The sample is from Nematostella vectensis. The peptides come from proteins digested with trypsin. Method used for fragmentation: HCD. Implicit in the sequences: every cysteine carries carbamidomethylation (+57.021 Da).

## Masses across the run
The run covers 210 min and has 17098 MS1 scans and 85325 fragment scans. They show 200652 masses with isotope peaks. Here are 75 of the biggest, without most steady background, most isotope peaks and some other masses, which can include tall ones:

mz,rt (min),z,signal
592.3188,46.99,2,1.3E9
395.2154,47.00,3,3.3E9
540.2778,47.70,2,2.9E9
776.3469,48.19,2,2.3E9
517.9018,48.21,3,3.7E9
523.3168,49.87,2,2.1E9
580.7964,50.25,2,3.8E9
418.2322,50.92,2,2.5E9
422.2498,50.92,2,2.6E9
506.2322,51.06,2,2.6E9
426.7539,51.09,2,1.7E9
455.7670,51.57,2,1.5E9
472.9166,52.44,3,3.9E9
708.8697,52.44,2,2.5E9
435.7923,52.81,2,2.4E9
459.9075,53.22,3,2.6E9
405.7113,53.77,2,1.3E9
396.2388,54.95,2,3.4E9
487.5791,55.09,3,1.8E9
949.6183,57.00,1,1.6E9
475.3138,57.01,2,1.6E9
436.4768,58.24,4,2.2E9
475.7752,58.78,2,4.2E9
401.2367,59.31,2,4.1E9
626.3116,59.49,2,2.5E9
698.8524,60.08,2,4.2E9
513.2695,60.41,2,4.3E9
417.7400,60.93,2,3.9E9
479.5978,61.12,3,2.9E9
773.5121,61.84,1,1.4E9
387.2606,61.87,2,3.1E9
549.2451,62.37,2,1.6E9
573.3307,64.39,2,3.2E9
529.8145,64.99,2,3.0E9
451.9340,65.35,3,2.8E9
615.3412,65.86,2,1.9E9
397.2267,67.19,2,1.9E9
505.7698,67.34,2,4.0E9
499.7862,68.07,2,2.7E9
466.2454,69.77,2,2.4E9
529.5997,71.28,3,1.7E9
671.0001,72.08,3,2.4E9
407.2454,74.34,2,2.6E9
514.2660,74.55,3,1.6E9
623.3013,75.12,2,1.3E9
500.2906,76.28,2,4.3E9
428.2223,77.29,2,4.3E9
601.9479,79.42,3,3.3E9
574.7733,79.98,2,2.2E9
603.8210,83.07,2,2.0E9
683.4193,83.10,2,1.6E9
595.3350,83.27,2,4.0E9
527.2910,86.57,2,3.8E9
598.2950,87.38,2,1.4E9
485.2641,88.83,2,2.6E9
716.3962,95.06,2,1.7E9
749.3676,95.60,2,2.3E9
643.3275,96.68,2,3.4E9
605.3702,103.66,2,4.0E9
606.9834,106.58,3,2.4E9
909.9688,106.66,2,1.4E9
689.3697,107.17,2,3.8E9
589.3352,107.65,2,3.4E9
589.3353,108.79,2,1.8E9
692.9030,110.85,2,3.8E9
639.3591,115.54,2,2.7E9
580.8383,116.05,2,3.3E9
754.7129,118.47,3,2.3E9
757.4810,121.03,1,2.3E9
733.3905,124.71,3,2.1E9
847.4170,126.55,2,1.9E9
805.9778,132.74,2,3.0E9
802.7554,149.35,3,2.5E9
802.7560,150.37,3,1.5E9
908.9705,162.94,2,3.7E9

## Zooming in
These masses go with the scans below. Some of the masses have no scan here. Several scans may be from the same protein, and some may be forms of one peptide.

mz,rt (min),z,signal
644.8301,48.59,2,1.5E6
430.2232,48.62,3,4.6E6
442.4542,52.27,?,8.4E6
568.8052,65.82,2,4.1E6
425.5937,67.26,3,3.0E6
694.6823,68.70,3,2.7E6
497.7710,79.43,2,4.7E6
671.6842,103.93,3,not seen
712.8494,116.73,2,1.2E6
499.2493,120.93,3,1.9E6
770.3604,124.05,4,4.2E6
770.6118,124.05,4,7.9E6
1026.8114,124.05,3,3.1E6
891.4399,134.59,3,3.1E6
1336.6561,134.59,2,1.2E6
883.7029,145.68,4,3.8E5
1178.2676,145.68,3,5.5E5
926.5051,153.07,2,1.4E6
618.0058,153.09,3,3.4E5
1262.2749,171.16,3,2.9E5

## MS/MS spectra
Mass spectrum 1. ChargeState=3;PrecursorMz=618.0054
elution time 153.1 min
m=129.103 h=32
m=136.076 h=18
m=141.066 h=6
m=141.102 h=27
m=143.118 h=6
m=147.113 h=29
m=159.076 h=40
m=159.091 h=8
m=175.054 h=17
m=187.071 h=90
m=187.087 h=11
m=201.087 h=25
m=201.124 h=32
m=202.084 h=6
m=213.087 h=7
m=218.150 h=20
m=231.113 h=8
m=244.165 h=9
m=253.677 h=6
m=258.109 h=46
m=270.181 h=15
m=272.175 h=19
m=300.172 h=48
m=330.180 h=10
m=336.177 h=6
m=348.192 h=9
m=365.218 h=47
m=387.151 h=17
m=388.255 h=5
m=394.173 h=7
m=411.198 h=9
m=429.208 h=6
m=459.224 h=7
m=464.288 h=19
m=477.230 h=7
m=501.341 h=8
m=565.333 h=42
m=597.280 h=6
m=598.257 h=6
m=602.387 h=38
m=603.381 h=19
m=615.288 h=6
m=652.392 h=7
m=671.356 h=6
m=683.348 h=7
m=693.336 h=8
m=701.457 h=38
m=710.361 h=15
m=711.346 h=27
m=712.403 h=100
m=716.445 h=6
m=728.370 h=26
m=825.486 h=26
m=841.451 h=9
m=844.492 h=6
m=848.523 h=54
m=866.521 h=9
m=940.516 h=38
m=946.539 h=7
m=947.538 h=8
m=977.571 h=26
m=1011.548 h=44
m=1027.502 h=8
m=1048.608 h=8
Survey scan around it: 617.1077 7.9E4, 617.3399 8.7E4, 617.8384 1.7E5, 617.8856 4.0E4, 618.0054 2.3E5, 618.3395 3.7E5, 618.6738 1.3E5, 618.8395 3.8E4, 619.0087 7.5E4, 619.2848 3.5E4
What each peak is: 712.40 (y6), 187.07 (internal AD), 300.17 (b2), 365.22 (y3), 1011.55 (y9), 565.33 (y5), 159.08 (internal AD-CO), 940.52 (y8), 201.12 (y2-NH3), 129.10 (y1-H2O), 147.11 (y1), 711.35 (b7-NH3), 825.49 (y7), 728.37 (b7), 218.15 (y2), 272.18 (a2), 464.29 (y4), 710.36 (b7-H2O), 841.45 (b8), 348.19 (y3-NH3), 1027.50 (b10), 159.09 (Imm-W), 477.23 (internal DIFT), 202.08 (internal SN), 671.36 (b6)
Peptide call: LWISNGGIADIFTVFAK
Assignment confidence: very strong, 99%
Source protein: Very long-chain specific acyl-CoA dehydrogenase, mitochondrial (NEMVEDRAFT_v1g226991, A7SA87)

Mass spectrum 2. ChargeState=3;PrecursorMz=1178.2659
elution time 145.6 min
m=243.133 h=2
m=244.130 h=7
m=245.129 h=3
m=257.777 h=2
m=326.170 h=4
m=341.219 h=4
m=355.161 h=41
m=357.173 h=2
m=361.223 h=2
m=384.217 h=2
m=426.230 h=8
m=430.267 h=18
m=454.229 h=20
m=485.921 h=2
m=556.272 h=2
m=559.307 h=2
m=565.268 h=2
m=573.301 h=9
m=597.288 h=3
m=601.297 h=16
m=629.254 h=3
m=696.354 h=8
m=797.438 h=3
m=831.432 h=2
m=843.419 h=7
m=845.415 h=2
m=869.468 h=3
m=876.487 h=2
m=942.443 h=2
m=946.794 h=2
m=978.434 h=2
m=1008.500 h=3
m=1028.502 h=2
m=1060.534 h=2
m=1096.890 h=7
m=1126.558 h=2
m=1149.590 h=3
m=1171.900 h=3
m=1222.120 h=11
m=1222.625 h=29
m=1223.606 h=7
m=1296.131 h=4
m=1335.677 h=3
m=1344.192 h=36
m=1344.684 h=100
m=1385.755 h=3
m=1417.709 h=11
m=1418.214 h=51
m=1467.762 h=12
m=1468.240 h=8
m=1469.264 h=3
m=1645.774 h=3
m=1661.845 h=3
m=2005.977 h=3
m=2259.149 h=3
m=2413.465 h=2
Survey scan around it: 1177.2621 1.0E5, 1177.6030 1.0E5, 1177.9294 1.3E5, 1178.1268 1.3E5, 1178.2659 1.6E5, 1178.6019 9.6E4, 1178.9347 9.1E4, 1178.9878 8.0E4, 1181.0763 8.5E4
What each peak is: 1344.68 (y23^2), 1418.21 (y24^2), 355.16 (internal PEQ), 1222.63 (y21^2), 454.23 (internal PEQV), 430.27 (y4), 601.30 (internal PEQVF), 1467.76 (y25^2), 696.35 (b6), 843.42 (b7), 1096.89 (y28^3), 1296.13 (y22^2), 326.17 (internal PEV), 597.29 (b5), 1335.68 (y23-H2O^2), 1171.90 (precursor-NH3^3), 2005.98 (y17), 1385.76 (y12-H2O), 1661.85 (y14), 245.13 (internal FP), 559.31 (y5), 831.43 (y14^2), 243.13 (b2), 876.49 (y8)
Peptide call: LEPEQVFPFPEVLTQDQ[+0.9840]EEELRAFVEPVSK as its M+2 isotope
Assignment confidence: strong, 85%
Source protein: Very long-chain specific acyl-CoA dehydrogenase, mitochondrial (NEMVEDRAFT_v1g226991, A7SA87)

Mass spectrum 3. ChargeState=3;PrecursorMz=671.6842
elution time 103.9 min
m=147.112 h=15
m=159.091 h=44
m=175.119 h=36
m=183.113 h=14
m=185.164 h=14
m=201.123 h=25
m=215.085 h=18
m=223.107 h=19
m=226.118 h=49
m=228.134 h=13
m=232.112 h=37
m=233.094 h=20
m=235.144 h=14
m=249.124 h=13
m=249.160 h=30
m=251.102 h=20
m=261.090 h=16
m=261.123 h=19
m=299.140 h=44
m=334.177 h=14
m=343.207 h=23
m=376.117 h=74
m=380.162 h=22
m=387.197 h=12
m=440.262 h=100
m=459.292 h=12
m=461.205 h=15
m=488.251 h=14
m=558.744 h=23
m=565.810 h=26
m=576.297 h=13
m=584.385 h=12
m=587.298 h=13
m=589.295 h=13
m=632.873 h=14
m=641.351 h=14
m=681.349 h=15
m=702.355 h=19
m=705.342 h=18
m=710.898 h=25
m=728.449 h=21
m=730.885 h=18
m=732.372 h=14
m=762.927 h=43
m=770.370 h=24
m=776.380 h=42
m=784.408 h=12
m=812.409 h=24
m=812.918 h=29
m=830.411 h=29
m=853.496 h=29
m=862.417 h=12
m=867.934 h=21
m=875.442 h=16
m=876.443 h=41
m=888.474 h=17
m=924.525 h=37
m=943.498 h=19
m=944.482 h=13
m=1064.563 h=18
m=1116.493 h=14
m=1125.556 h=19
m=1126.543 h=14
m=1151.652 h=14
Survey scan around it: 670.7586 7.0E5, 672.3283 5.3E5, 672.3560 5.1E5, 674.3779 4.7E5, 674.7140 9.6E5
What each peak is: 376.12 (b3), 226.12 (internal AGP), 762.93 (y14^2), 924.53 (y9), 175.12 (y1), 853.50 (y8), 343.21 (y3), 233.09 (a2), 261.09 (b2), 875.44 (b16-H2O^2), 1151.65 (y11), 488.25 (internal PYLN), 632.87 (y12^2), 584.39 (y5)
Peptide call: MEDIPYLNLAGPDLKPAR
Assignment confidence: very strong, 98%
Source protein: Poly(A)-specific ribonuclease RNA-binding domain-containing protein (NEMVEDRAFT_v1g205373, A7S1J3)

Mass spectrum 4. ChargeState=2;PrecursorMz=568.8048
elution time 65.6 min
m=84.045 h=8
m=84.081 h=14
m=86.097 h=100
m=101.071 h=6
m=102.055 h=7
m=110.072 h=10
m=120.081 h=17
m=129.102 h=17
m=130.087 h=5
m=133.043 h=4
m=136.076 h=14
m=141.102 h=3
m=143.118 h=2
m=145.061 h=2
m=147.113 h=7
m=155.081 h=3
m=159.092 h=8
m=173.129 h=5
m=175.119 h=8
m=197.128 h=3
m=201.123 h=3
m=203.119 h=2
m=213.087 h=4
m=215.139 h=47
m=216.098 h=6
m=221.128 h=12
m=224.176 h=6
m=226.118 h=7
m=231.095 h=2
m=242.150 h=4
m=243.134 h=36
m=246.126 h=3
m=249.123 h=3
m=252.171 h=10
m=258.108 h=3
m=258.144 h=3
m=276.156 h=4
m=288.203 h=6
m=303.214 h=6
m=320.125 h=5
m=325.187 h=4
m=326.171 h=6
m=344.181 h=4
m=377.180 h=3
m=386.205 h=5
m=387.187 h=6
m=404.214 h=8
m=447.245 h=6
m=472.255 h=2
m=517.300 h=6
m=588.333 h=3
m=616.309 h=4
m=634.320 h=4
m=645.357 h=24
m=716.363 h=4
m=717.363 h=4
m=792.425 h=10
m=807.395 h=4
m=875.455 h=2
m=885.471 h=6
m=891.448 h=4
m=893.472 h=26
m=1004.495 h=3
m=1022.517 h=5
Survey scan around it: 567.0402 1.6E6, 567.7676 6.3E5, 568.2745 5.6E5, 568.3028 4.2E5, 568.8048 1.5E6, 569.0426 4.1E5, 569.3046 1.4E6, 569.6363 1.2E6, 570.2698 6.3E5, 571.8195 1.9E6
What each peak is: 86.10 (Imm-L/I), 215.14 (a2), 243.13 (b2), 893.47 (y8), 645.36 (y6), 129.10 (y1-H2O), 120.08 (Imm-F), 84.08 (Imm-K-NH3), 221.13 (internal TF-CO), 792.43 (y7), 404.21 (y3), 84.05 (Imm-E-H2O), 147.11 (y1), 102.06 (Imm-E), 326.17 (b3-H2O), 517.30 (y4), 387.19 (y3-NH3), 101.07 (Imm-Q), 447.25 (y8^2), 386.21 (y3-H2O), 130.09 (y1-NH3), 1022.52 (y9), 344.18 (b3), 276.16 (y2), 242.15 (internal IQ), 258.14 (y2-H2O), 588.33 (y5), 249.12 (internal TF), 377.18 (internal TFGA), 258.11 (internal QE), 875.46 (y8-H2O)
Peptide call: IETFGAIQEK as its M+1 isotope
Assignment confidence: very strong, 99%
Source protein: Very long-chain specific acyl-CoA dehydrogenase, mitochondrial (NEMVEDRAFT_v1g226991, A7SA87)

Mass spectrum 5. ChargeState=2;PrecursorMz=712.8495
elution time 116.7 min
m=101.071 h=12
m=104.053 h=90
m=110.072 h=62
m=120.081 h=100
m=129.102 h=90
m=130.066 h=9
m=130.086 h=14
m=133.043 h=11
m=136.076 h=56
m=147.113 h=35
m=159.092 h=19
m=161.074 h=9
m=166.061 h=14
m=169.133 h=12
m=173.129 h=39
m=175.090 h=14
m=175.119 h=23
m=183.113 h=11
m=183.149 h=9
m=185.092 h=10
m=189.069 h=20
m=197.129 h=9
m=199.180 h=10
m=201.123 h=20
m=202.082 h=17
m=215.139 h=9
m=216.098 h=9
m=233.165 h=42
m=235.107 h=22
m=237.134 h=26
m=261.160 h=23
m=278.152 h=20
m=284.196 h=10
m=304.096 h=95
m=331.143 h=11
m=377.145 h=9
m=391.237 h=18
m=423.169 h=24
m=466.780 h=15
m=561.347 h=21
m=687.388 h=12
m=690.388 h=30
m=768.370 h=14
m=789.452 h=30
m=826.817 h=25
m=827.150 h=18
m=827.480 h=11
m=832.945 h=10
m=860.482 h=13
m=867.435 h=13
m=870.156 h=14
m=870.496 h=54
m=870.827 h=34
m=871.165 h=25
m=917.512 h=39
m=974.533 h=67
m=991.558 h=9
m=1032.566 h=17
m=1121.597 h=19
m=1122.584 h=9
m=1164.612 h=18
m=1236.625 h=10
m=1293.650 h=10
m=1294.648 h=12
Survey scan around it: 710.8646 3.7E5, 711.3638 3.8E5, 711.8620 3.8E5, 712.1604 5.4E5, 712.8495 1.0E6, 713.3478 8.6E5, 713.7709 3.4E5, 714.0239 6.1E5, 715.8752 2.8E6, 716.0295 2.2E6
What each peak is: 120.08 (Imm-F), 304.10 (b3), 129.10 (y1-H2O), 104.05 (Imm-M), 974.53 (y10), 917.51 (y9), 147.11 (y1), 789.45 (y7), 690.39 (y6), 561.35 (y5), 278.15 (y2), 189.07 (b2), 1121.60 (y11), 391.24 (y3), 130.09 (y1-NH3), 860.48 (y8), 1294.65 (y13+i), 1293.65 (y13), 284.20 (internal GLL), 1236.63 (y12), 377.15 (internal GDFG), 161.07 (a2)
Peptide call: MGDFGGAVEGLLMK
Assignment confidence: very strong, 99%
Source protein: Very long-chain specific acyl-CoA dehydrogenase, mitochondrial (NEMVEDRAFT_v1g226991, A7SA87)

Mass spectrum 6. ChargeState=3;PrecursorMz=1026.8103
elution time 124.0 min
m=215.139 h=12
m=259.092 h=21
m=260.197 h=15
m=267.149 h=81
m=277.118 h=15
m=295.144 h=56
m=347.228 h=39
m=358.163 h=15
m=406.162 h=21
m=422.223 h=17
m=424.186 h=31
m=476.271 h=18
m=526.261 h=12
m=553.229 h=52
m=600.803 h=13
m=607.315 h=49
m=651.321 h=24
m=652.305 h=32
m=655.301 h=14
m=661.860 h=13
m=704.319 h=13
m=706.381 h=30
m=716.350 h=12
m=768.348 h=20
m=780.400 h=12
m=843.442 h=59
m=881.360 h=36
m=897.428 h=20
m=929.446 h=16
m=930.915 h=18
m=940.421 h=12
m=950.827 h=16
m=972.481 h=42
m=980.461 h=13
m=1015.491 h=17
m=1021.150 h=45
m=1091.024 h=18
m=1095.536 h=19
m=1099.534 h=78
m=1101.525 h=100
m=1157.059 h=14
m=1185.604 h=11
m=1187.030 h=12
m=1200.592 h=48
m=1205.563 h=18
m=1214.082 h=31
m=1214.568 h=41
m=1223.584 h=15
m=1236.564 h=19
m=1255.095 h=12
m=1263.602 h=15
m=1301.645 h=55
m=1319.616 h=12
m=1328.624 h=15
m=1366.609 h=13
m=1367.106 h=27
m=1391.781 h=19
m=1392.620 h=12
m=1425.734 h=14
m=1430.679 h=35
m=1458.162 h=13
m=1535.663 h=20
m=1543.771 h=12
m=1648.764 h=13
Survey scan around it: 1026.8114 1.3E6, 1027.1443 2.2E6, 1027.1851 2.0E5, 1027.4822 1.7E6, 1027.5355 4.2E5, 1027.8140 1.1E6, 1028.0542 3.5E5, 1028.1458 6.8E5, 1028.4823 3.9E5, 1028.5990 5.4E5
What each peak is: 1101.53 (y9), 267.15 (a2), 1099.53 (y19^2), 843.44 (y7), 295.14 (b2), 1301.65 (y11), 553.23 (b4), 607.32 (y5), 1200.59 (y10), 1021.15 (precursor-NH3^3), 972.48 (y8), 347.23 (y3), 881.36 (b7), 1430.68 (y12), 652.31 (b5), 1214.08 (y21^2), 424.19 (b3), 706.38 (y6), 1367.11 (b23^2+i), 651.32 (y11^2), 406.16 (internal FEE), 259.09 (internal EE), 1535.66 (b13), 1236.56 (b21^2), 1091.02 (y19-NH3^2), 1205.56 (y21-NH3^2), 476.27 (y4), 930.92 (b16-H2O^2), 422.22 (y7^2), 1015.49 (y17^2), 277.12 (internal FE), 260.20 (y2), 1263.60 (y22^2), 358.16 (internal EEV), 655.30 (internal PAKNDE), 1157.06 (y20^2), 1648.76 (b14), 600.80 (y10^2), 980.46 (b17-H2O^2), 1458.16 (b25-NH3^2), 1366.61 (b23^2), 1187.03 (b20^2), 1255.10 (y22-NH3^2), 1543.77 (y13), 1319.62 (y23-NH3^2), 526.26 (internal PAKND)
Peptide call: FFEEVNDPAKNDELETVEEHVMESLK
Assignment confidence: very strong, 99%
Source protein: Very long-chain specific acyl-CoA dehydrogenase, mitochondrial (NEMVEDRAFT_v1g226991, A7SA87)

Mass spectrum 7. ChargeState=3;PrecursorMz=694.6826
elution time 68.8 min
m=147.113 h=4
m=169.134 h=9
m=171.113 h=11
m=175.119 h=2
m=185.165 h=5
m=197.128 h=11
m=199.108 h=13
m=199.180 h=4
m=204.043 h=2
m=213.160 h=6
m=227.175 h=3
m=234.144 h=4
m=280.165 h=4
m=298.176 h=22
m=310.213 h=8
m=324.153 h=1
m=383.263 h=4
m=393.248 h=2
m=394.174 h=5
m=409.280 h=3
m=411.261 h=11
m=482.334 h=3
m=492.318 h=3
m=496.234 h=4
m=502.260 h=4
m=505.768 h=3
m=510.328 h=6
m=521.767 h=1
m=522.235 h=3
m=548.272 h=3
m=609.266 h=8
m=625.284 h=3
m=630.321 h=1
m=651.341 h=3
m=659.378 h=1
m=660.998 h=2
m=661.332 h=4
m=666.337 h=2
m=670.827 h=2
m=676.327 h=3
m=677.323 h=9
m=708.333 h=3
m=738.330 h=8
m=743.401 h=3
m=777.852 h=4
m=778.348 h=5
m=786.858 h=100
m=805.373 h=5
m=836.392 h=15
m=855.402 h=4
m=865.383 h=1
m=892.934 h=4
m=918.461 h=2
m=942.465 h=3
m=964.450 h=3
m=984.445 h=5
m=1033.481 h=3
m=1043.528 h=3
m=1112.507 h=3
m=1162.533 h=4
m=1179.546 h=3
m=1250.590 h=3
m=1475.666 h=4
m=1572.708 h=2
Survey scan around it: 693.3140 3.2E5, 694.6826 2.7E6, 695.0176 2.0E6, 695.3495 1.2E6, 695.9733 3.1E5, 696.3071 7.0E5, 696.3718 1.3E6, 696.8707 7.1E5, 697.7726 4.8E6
What each peak is: 786.86 (y14^2), 298.18 (b3), 836.39 (y15^2), 199.11 (b2), 411.26 (b4), 171.11 (a2), 197.13 (internal PV), 169.13 (internal PV-CO), 310.21 (internal PVI), 609.27 (y6), 738.33 (y13^2), 213.16 (internal VI), 510.33 (b5), 185.17 (internal VI-CO), 778.35 (y14-NH3^2), 394.17 (y3), 984.45 (y9), 855.40 (y8), 280.17 (b3-H2O), 383.26 (a4), 147.11 (y1), 1475.67 (y13), 777.85 (y14-H2O^2), 234.14 (y2), 661.33 (y18^3+i), 892.93 (y16^2), 522.24 (y5), 708.33 (y7), 942.47 (y17^2), 1112.51 (y10), 625.28 (y11^2), 492.32 (b5-H2O), 409.28 (internal PVIV), 482.33 (a5), 1572.71 (y14), 661.00 (y18^3), 393.25 (b4-H2O), 324.15 (internal PPE)
Peptide call: TPVIVPPEHQEFVSGACSK
Assignment confidence: very strong, 99%
Source protein: Poly(A)-specific ribonuclease RNA-binding domain-containing protein (NEMVEDRAFT_v1g205373, A7S1J3)

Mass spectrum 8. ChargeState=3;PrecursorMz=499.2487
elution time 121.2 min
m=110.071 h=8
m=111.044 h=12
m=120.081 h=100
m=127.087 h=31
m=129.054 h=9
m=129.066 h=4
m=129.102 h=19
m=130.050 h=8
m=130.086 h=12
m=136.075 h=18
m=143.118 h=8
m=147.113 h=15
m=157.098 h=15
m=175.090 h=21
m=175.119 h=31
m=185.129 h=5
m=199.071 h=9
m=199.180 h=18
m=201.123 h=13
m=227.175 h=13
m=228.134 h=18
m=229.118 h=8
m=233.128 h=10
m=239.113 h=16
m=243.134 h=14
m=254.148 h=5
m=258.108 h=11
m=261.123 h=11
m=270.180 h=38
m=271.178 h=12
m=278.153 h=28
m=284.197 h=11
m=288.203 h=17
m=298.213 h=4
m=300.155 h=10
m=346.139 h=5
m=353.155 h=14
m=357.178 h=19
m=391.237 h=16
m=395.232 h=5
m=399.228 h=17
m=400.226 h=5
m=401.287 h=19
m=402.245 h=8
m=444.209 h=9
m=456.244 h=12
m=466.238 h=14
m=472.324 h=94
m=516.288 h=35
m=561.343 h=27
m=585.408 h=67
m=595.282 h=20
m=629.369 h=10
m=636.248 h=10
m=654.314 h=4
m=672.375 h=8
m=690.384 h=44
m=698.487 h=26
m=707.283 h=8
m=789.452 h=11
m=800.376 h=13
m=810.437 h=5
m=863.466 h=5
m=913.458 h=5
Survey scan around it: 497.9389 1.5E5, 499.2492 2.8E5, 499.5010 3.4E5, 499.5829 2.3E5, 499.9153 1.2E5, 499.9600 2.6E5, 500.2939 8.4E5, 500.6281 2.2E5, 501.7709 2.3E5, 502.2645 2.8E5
Against scan 5, the neutral mass is about 71.04 Da heavier. Shared peaks include scan 5's y1, y2, y3, y5, y6 and y7.
What each peak is: 120.08 (Imm-F), 690.38 (y6), 278.15 (y2), 561.34 (y5), 175.09 (a2), 129.10 (y1-H2O), 357.18 (internal GAVE), 228.13 (internal GAV), 391.24 (y3), 147.11 (y1), 130.09 (y1-NH3), 789.45 (y7), 261.12 (y2-NH3), 284.20 (internal GLL), 300.16 (internal AVE), 636.25 (b7), 672.38 (y6-H2O), 707.28 (b8), 395.23 (y7^2)
Peptide call: AMGDFGGAVEGLLMK
Assignment confidence: very strong, 99%
Source protein: Very long-chain specific acyl-CoA dehydrogenase, mitochondrial (NEMVEDRAFT_v1g226991, A7SA87)

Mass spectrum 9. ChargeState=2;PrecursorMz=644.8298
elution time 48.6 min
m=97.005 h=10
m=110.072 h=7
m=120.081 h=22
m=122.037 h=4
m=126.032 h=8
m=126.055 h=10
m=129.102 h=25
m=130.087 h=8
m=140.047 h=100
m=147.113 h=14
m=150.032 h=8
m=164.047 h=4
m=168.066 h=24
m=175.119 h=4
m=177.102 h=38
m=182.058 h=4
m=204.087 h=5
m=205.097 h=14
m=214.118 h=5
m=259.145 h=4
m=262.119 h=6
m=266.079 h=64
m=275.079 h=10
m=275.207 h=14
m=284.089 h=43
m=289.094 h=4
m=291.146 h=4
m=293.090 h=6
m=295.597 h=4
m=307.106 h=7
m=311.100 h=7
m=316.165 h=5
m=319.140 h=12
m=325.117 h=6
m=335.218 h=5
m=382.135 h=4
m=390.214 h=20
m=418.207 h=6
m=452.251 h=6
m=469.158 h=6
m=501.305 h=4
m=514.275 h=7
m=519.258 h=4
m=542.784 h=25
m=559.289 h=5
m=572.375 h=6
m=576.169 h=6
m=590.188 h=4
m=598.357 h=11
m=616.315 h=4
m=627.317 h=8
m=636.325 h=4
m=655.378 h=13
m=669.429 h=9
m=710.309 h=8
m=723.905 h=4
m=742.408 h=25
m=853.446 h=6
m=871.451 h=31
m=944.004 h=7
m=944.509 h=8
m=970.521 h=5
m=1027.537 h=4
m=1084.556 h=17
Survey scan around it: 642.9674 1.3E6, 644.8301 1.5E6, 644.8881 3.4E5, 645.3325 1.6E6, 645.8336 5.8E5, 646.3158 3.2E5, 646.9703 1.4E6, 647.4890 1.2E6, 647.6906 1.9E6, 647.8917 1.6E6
What each peak is: 177.10 (a2), 871.45 (y8), 542.78 (y11^2), 742.41 (y7), 129.10 (y1-H2O), 120.08 (Imm-F), 390.21 (a5), 1084.56 (y11), 205.10 (b2), 147.11 (y1), 275.21 (y2), 655.38 (y6), 319.14 (b4), 598.36 (y5), 130.09 (y1-NH3), 514.28 (y10^2), 853.45 (y8-H2O), 452.25 (internal PPEK), 262.12 (b3), 418.21 (b5), 970.52 (y9), 214.12 (internal GGV), 1027.54 (y10), 291.15 (a4), 616.32 (y12^2), 501.31 (y4)
Peptide call: GFGGVESGPPEKK
Assignment confidence: very strong, 99%
Source protein: Very long-chain specific acyl-CoA dehydrogenase, mitochondrial (NEMVEDRAFT_v1g226991, A7SA87)

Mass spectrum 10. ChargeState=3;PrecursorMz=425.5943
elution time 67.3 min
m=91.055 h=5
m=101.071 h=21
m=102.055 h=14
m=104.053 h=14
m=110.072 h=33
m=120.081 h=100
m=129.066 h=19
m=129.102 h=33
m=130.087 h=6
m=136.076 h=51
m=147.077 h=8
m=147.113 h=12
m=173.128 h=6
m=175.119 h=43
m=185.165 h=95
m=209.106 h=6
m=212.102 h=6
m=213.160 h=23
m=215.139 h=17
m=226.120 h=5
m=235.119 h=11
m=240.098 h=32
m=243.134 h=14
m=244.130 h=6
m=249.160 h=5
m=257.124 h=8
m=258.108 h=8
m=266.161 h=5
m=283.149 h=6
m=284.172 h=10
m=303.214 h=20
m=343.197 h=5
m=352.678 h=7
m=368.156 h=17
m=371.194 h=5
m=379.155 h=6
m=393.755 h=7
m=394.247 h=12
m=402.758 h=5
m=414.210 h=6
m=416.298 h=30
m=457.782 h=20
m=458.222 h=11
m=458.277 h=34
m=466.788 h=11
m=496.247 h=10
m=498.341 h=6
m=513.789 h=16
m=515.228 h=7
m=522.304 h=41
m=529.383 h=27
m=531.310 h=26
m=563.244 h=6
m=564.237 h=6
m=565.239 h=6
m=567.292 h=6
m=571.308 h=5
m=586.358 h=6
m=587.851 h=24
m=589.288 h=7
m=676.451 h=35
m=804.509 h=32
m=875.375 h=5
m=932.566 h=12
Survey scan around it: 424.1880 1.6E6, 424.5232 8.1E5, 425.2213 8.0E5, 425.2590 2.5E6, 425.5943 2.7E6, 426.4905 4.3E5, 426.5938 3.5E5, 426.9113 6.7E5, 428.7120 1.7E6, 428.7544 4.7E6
What each peak is: 120.08 (Imm-F), 185.17 (a2), 175.12 (y1), 522.30 (y8-H2O^2), 676.45 (y5), 458.28 (y7-NH3^2), 804.51 (y6), 240.10 (internal EQ-H2O), 416.30 (y3), 529.38 (y4), 531.31 (y8^2), 587.85 (y9^2), 213.16 (b2), 101.07 (Imm-Q), 303.21 (y2), 215.14 (internal LE-CO), 243.13 (internal LE), 102.06 (Imm-E), 394.25 (y6-NH3^2), 932.57 (y7), 466.79 (y7^2), 257.12 (internal QQ), 258.11 (internal EQ), 371.19 (internal LEQ), 402.76 (y6^2)
Peptide call: VLEQQFLLKR as its M+1 isotope
Assignment confidence: very strong, 99%
Source protein: Very long-chain specific acyl-CoA dehydrogenase, mitochondrial (NEMVEDRAFT_v1g226991, A7SA87)

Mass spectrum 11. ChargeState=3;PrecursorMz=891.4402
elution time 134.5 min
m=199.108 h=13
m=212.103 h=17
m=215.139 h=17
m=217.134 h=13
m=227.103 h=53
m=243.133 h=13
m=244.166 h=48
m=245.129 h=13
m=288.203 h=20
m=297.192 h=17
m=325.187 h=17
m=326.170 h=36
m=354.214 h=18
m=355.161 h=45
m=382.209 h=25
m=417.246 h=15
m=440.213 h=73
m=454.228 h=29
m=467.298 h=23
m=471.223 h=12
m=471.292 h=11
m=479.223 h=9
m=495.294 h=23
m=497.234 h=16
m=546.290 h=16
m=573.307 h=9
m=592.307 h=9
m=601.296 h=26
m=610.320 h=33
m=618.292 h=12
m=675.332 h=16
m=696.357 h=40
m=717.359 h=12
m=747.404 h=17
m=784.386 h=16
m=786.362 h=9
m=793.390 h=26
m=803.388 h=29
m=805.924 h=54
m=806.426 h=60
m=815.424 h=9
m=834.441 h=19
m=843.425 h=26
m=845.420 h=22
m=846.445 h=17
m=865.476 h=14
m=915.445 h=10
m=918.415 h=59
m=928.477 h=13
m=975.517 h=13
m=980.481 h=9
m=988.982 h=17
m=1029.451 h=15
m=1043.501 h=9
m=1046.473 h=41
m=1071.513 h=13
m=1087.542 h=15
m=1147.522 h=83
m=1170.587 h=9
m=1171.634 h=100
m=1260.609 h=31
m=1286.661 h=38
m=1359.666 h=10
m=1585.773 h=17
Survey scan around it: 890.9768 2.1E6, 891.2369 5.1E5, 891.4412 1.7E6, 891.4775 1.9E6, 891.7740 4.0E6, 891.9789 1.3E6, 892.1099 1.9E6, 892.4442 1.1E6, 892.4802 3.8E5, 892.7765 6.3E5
What each peak is: 1147.52 (y9), 918.42 (y7), 355.16 (internal PEQ), 1046.47 (y8), 696.36 (b6), 326.17 (internal PEV), 1260.61 (y10), 803.39 (y6), 454.23 (internal PEQV), 601.30 (internal PEQVF), 843.43 (b7), 793.39 (y13^2), 288.20 (y2), 215.14 (a2), 988.98 (y16^2), 1585.77 (y13), 784.39 (y13-H2O^2), 675.33 (y5), 546.29 (y4), 417.25 (y3), 1029.45 (y8-NH3), 1087.54 (b9), 243.13 (b2), 471.22 (internal PFPE), 1359.67 (y11), 915.45 (y15^2), 786.36 (y6-NH3), 815.42 (a7)
Peptide call: LEPEQVFPFPEVLTQDQEEELR
Assignment confidence: very strong, 99%
Source protein: Very long-chain specific acyl-CoA dehydrogenase, mitochondrial (NEMVEDRAFT_v1g226991, A7SA87)

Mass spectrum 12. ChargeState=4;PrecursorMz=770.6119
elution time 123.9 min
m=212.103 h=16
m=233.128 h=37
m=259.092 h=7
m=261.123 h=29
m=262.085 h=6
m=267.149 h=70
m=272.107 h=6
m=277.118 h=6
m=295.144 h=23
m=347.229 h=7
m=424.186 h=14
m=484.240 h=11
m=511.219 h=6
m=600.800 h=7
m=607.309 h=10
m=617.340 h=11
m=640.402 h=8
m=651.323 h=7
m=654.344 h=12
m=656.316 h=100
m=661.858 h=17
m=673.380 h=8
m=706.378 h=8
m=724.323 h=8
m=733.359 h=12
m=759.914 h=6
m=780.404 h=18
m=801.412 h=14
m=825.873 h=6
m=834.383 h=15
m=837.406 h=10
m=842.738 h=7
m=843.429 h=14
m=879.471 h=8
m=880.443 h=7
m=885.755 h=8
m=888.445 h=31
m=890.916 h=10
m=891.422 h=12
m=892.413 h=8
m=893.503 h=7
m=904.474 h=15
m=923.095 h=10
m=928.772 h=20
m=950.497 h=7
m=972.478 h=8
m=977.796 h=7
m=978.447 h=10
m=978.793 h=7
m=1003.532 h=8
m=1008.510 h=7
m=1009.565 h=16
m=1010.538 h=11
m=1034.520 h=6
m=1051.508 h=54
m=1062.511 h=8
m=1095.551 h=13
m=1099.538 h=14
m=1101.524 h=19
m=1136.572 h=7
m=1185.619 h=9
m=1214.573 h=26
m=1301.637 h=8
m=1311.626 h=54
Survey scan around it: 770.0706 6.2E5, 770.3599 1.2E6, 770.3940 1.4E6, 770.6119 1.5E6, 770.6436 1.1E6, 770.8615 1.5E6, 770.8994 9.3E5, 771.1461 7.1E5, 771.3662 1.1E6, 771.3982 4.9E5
What each peak is: 267.15 (a2), 295.14 (b2), 928.77 (y24^3), 1101.52 (y9), 843.43 (y7), 424.19 (b3), 1099.54 (y19^2), 733.36 (y19^3), 607.31 (y5), 1301.64 (y11), 706.38 (y6), 885.76 (y23^3), 972.48 (y8), 651.32 (y11^2), 842.74 (y22^3), 347.23 (y3), 600.80 (y10^2), 977.80 (y25^3)
Peptide call: FFEEVNDPAKNDELETVEEHVMESLK as its M+1 isotope
Assignment confidence: moderate, 80%
Other possibilities: FFEEVN[+0.9840]DPAKNDELETVEEHVMESLK (very weak, 10%)
Source protein: Very long-chain specific acyl-CoA dehydrogenase, mitochondrial (NEMVEDRAFT_v1g226991, A7SA87)

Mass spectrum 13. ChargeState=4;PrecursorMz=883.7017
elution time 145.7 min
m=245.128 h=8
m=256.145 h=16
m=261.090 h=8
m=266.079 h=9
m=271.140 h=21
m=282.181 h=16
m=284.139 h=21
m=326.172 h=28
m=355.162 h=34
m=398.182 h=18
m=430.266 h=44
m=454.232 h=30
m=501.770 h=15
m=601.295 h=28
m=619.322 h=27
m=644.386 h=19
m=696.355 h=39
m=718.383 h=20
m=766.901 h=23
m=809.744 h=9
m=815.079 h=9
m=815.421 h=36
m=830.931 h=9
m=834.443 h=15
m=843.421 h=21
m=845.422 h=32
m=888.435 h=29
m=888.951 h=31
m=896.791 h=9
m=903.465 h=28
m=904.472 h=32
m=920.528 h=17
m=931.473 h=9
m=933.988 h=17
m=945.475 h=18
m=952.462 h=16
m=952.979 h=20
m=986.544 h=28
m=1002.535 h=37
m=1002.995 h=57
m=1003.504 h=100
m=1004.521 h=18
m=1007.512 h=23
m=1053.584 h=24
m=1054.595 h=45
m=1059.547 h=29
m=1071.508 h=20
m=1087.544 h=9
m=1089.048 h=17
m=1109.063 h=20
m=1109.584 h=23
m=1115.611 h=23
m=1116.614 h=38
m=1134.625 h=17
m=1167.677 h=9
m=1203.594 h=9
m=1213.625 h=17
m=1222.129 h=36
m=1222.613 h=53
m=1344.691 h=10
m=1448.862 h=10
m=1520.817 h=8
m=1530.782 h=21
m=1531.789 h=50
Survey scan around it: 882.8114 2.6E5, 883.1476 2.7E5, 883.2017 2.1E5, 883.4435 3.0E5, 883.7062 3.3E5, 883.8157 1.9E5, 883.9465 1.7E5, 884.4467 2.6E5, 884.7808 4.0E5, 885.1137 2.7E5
What each peak is: 1003.50 (y17^2+i), 1003.00 (y17^2), 430.27 (y4), 696.36 (b6), 815.42 (y21^3+i), 1222.13 (y21^2), 355.16 (internal PEQ), 454.23 (internal PEQV), 888.44 (y15^2), 1059.55 (y18^2), 326.17 (internal PEV), 601.30 (internal PEQVF), 766.90 (y13^2), 843.42 (b7), 1109.06 (y19^2), 945.48 (y24^3), 1213.63 (y21-NH3^2), 952.46 (y16^2), 830.93 (y14^2), 815.08 (y21^3), 1087.54 (b9)
Peptide call: LEPEQVFPFPEVLTQDQEEELRAFVEPVSK as its M+2 isotope
Assignment confidence: strong, 90%
Source protein: Very long-chain specific acyl-CoA dehydrogenase, mitochondrial (NEMVEDRAFT_v1g226991, A7SA87)

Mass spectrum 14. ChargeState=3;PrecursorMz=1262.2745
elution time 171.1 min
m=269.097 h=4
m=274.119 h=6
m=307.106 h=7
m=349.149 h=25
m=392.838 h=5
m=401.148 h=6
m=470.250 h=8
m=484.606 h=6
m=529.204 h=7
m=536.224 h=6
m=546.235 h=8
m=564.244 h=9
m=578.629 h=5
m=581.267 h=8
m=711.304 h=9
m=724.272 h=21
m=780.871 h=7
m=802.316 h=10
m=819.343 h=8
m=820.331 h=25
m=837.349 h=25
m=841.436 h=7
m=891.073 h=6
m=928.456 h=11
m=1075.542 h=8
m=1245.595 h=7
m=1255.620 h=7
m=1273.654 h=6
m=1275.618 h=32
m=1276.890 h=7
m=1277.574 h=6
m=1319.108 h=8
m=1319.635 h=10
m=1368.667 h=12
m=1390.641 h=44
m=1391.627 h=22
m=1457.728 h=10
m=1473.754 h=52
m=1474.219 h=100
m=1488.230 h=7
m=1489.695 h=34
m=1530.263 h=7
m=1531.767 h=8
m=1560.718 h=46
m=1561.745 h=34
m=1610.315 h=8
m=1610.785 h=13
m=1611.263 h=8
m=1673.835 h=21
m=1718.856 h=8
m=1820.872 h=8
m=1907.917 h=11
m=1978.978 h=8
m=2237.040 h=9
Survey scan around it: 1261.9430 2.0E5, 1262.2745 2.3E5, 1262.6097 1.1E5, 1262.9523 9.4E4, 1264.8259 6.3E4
What each peak is: 1473.75 (y27^2), 1560.72 (y14), 1390.64 (y12), 1489.70 (y13), 1275.62 (y11), 820.33 (b7-NH3), 837.35 (b7), 349.15 (b3), 1673.84 (y15), 724.27 (b6), 1368.67 (y25^2), 928.46 (y8), 1907.92 (y17), 564.24 (b5), 2237.04 (y20), 1820.87 (y16), 1075.54 (y9), 1978.98 (y18), 819.34 (b7-H2O), 1319.11 (y24^2), 546.24 (b5-H2O), 470.25 (y3), 1610.32 (y29^2), 1255.62 (precursor-H2O^3), 1530.26 (y28^2), 841.44 (y7), 780.87 (y14^2), 274.12 (internal CL)
Peptide call: SNFSQCLPIVSEAIEEASFLAVDAEFSGLNSHWK as its M+2 isotope
Assignment confidence: very strong, 99%
Source protein: Poly(A)-specific ribonuclease RNA-binding domain-containing protein (NEMVEDRAFT_v1g205373, A7S1J3)

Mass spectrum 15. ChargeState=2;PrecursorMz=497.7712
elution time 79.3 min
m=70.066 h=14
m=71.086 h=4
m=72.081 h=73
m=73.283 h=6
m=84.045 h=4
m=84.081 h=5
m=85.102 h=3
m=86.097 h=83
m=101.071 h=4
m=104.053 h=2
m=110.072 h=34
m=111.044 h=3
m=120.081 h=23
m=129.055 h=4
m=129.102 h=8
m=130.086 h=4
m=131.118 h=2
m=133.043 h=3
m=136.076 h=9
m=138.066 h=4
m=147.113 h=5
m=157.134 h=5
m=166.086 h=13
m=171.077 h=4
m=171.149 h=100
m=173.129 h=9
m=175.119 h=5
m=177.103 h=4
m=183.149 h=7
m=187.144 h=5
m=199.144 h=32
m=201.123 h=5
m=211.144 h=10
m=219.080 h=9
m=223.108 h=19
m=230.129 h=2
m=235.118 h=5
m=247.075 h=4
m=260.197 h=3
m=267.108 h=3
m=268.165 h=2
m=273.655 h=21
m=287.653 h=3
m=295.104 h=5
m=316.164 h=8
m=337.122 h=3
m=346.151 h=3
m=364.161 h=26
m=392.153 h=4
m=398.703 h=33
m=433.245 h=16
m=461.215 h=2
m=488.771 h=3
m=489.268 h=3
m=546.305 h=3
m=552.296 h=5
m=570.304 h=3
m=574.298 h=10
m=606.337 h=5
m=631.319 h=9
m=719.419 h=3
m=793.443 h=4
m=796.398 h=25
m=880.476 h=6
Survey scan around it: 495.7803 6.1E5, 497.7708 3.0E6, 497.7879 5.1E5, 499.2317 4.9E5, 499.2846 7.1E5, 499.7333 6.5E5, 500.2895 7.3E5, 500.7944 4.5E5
What each peak is: 171.15 (a2), 86.10 (Imm-L/I), 72.08 (Imm-V), 110.07 (Imm-H), 398.70 (y7^2), 199.14 (b2), 364.16 (internal PEH), 796.40 (y7), 120.08 (Imm-F), 223.11 (y2), 433.25 (y4), 70.07 (Imm-P), 166.09 (y1), 574.30 (internal PEHPL), 211.14 (internal PL), 631.32 (internal PEHPLG), 183.15 (internal PL-CO), 235.12 (internal HP), 84.05 (Imm-E-H2O), 570.30 (y5), 267.11 (internal EH), 346.15 (internal PEH-H2O), 489.27 (precursor-H2O^2+i), 488.77 (precursor-H2O^2), 268.17 (internal PLG), 461.22 (internal PEHP)
Peptide call: VVPEHPLGF
Assignment confidence: strong, 95%
Source protein: Very long-chain specific acyl-CoA dehydrogenase, mitochondrial (NEMVEDRAFT_v1g226991, A7SA87)

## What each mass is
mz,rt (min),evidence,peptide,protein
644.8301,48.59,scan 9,GFGGVESGPPEKK,"Very long-chain specific acyl-CoA dehydrogenase, mitochondrial (A7SA87)"
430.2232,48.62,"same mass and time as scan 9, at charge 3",GFGGVESGPPEKK,"Very long-chain specific acyl-CoA dehydrogenase, mitochondrial (A7SA87)"
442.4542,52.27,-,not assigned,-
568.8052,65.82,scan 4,IETFGAIQEK as its M+1 isotope,"Very long-chain specific acyl-CoA dehydrogenase, mitochondrial (A7SA87)"
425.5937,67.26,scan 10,VLEQQFLLKR as its M+1 isotope,"Very long-chain specific acyl-CoA dehydrogenase, mitochondrial (A7SA87)"
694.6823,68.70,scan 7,TPVIVPPEHQEFVSGACSK,Poly(A)-specific ribonuclease RNA-binding domain-containing protein (A7S1J3)
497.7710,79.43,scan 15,VVPEHPLGF,"Very long-chain specific acyl-CoA dehydrogenase, mitochondrial (A7SA87)"
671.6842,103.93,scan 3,MEDIPYLNLAGPDLKPAR,Poly(A)-specific ribonuclease RNA-binding domain-containing protein (A7S1J3)
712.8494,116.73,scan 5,MGDFGGAVEGLLMK,"Very long-chain specific acyl-CoA dehydrogenase, mitochondrial (A7SA87)"
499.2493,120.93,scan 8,AMGDFGGAVEGLLMK,"Very long-chain specific acyl-CoA dehydrogenase, mitochondrial (A7SA87)"
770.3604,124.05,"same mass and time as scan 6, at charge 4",FFEEVNDPAKNDELETVEEHVMESLK,"Very long-chain specific acyl-CoA dehydrogenase, mitochondrial (A7SA87)"
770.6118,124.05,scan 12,FFEEVNDPAKNDELETVEEHVMESLK as its M+1 isotope (modification uncertain),"Very long-chain specific acyl-CoA dehydrogenase, mitochondrial (A7SA87)"
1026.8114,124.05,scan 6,FFEEVNDPAKNDELETVEEHVMESLK,"Very long-chain specific acyl-CoA dehydrogenase, mitochondrial (A7SA87)"
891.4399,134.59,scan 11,LEPEQVFPFPEVLTQDQEEELR,"Very long-chain specific acyl-CoA dehydrogenase, mitochondrial (A7SA87)"
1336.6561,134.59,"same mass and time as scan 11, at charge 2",LEPEQVFPFPEVLTQDQEEELR,"Very long-chain specific acyl-CoA dehydrogenase, mitochondrial (A7SA87)"
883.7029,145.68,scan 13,LEPEQVFPFPEVLTQDQEEELRAFVEPVSK as its M+2 isotope,"Very long-chain specific acyl-CoA dehydrogenase, mitochondrial (A7SA87)"
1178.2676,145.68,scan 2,LEPEQVFPFPEVLTQDQ[+0.9840]EEELRAFVEPVSK as its M+2 isotope,"Very long-chain specific acyl-CoA dehydrogenase, mitochondrial (A7SA87)"
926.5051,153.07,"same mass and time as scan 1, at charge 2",LWISNGGIADIFTVFAK,"Very long-chain specific acyl-CoA dehydrogenase, mitochondrial (A7SA87)"
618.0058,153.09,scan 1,LWISNGGIADIFTVFAK,"Very long-chain specific acyl-CoA dehydrogenase, mitochondrial (A7SA87)"
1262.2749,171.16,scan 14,SNFSQCLPIVSEAIEEASFLAVDAEFSGLNSHWK as its M+2 isotope,Poly(A)-specific ribonuclease RNA-binding domain-containing protein (A7S1J3)

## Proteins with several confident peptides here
- Scans 1, 2, 4, 5, 6, 8, 9, 10, 11, 12, 13 and 15: 10 peptides of Very long-chain specific acyl-CoA dehydrogenase, mitochondrial (NEMVEDRAFT_v1g226991, A7SA87). These scans cover residues 8-63, 174-190, 213-225, 299-308, 465-479, 484-493 and 572-580 of its 580 residues.
- Scans 3, 7 and 14: 3 peptides of Poly(A)-specific ribonuclease RNA-binding domain-containing protein (NEMVEDRAFT_v1g205373, A7S1J3). These scans cover residues 48-81, 216-234 and 474-491 of its 640 residues.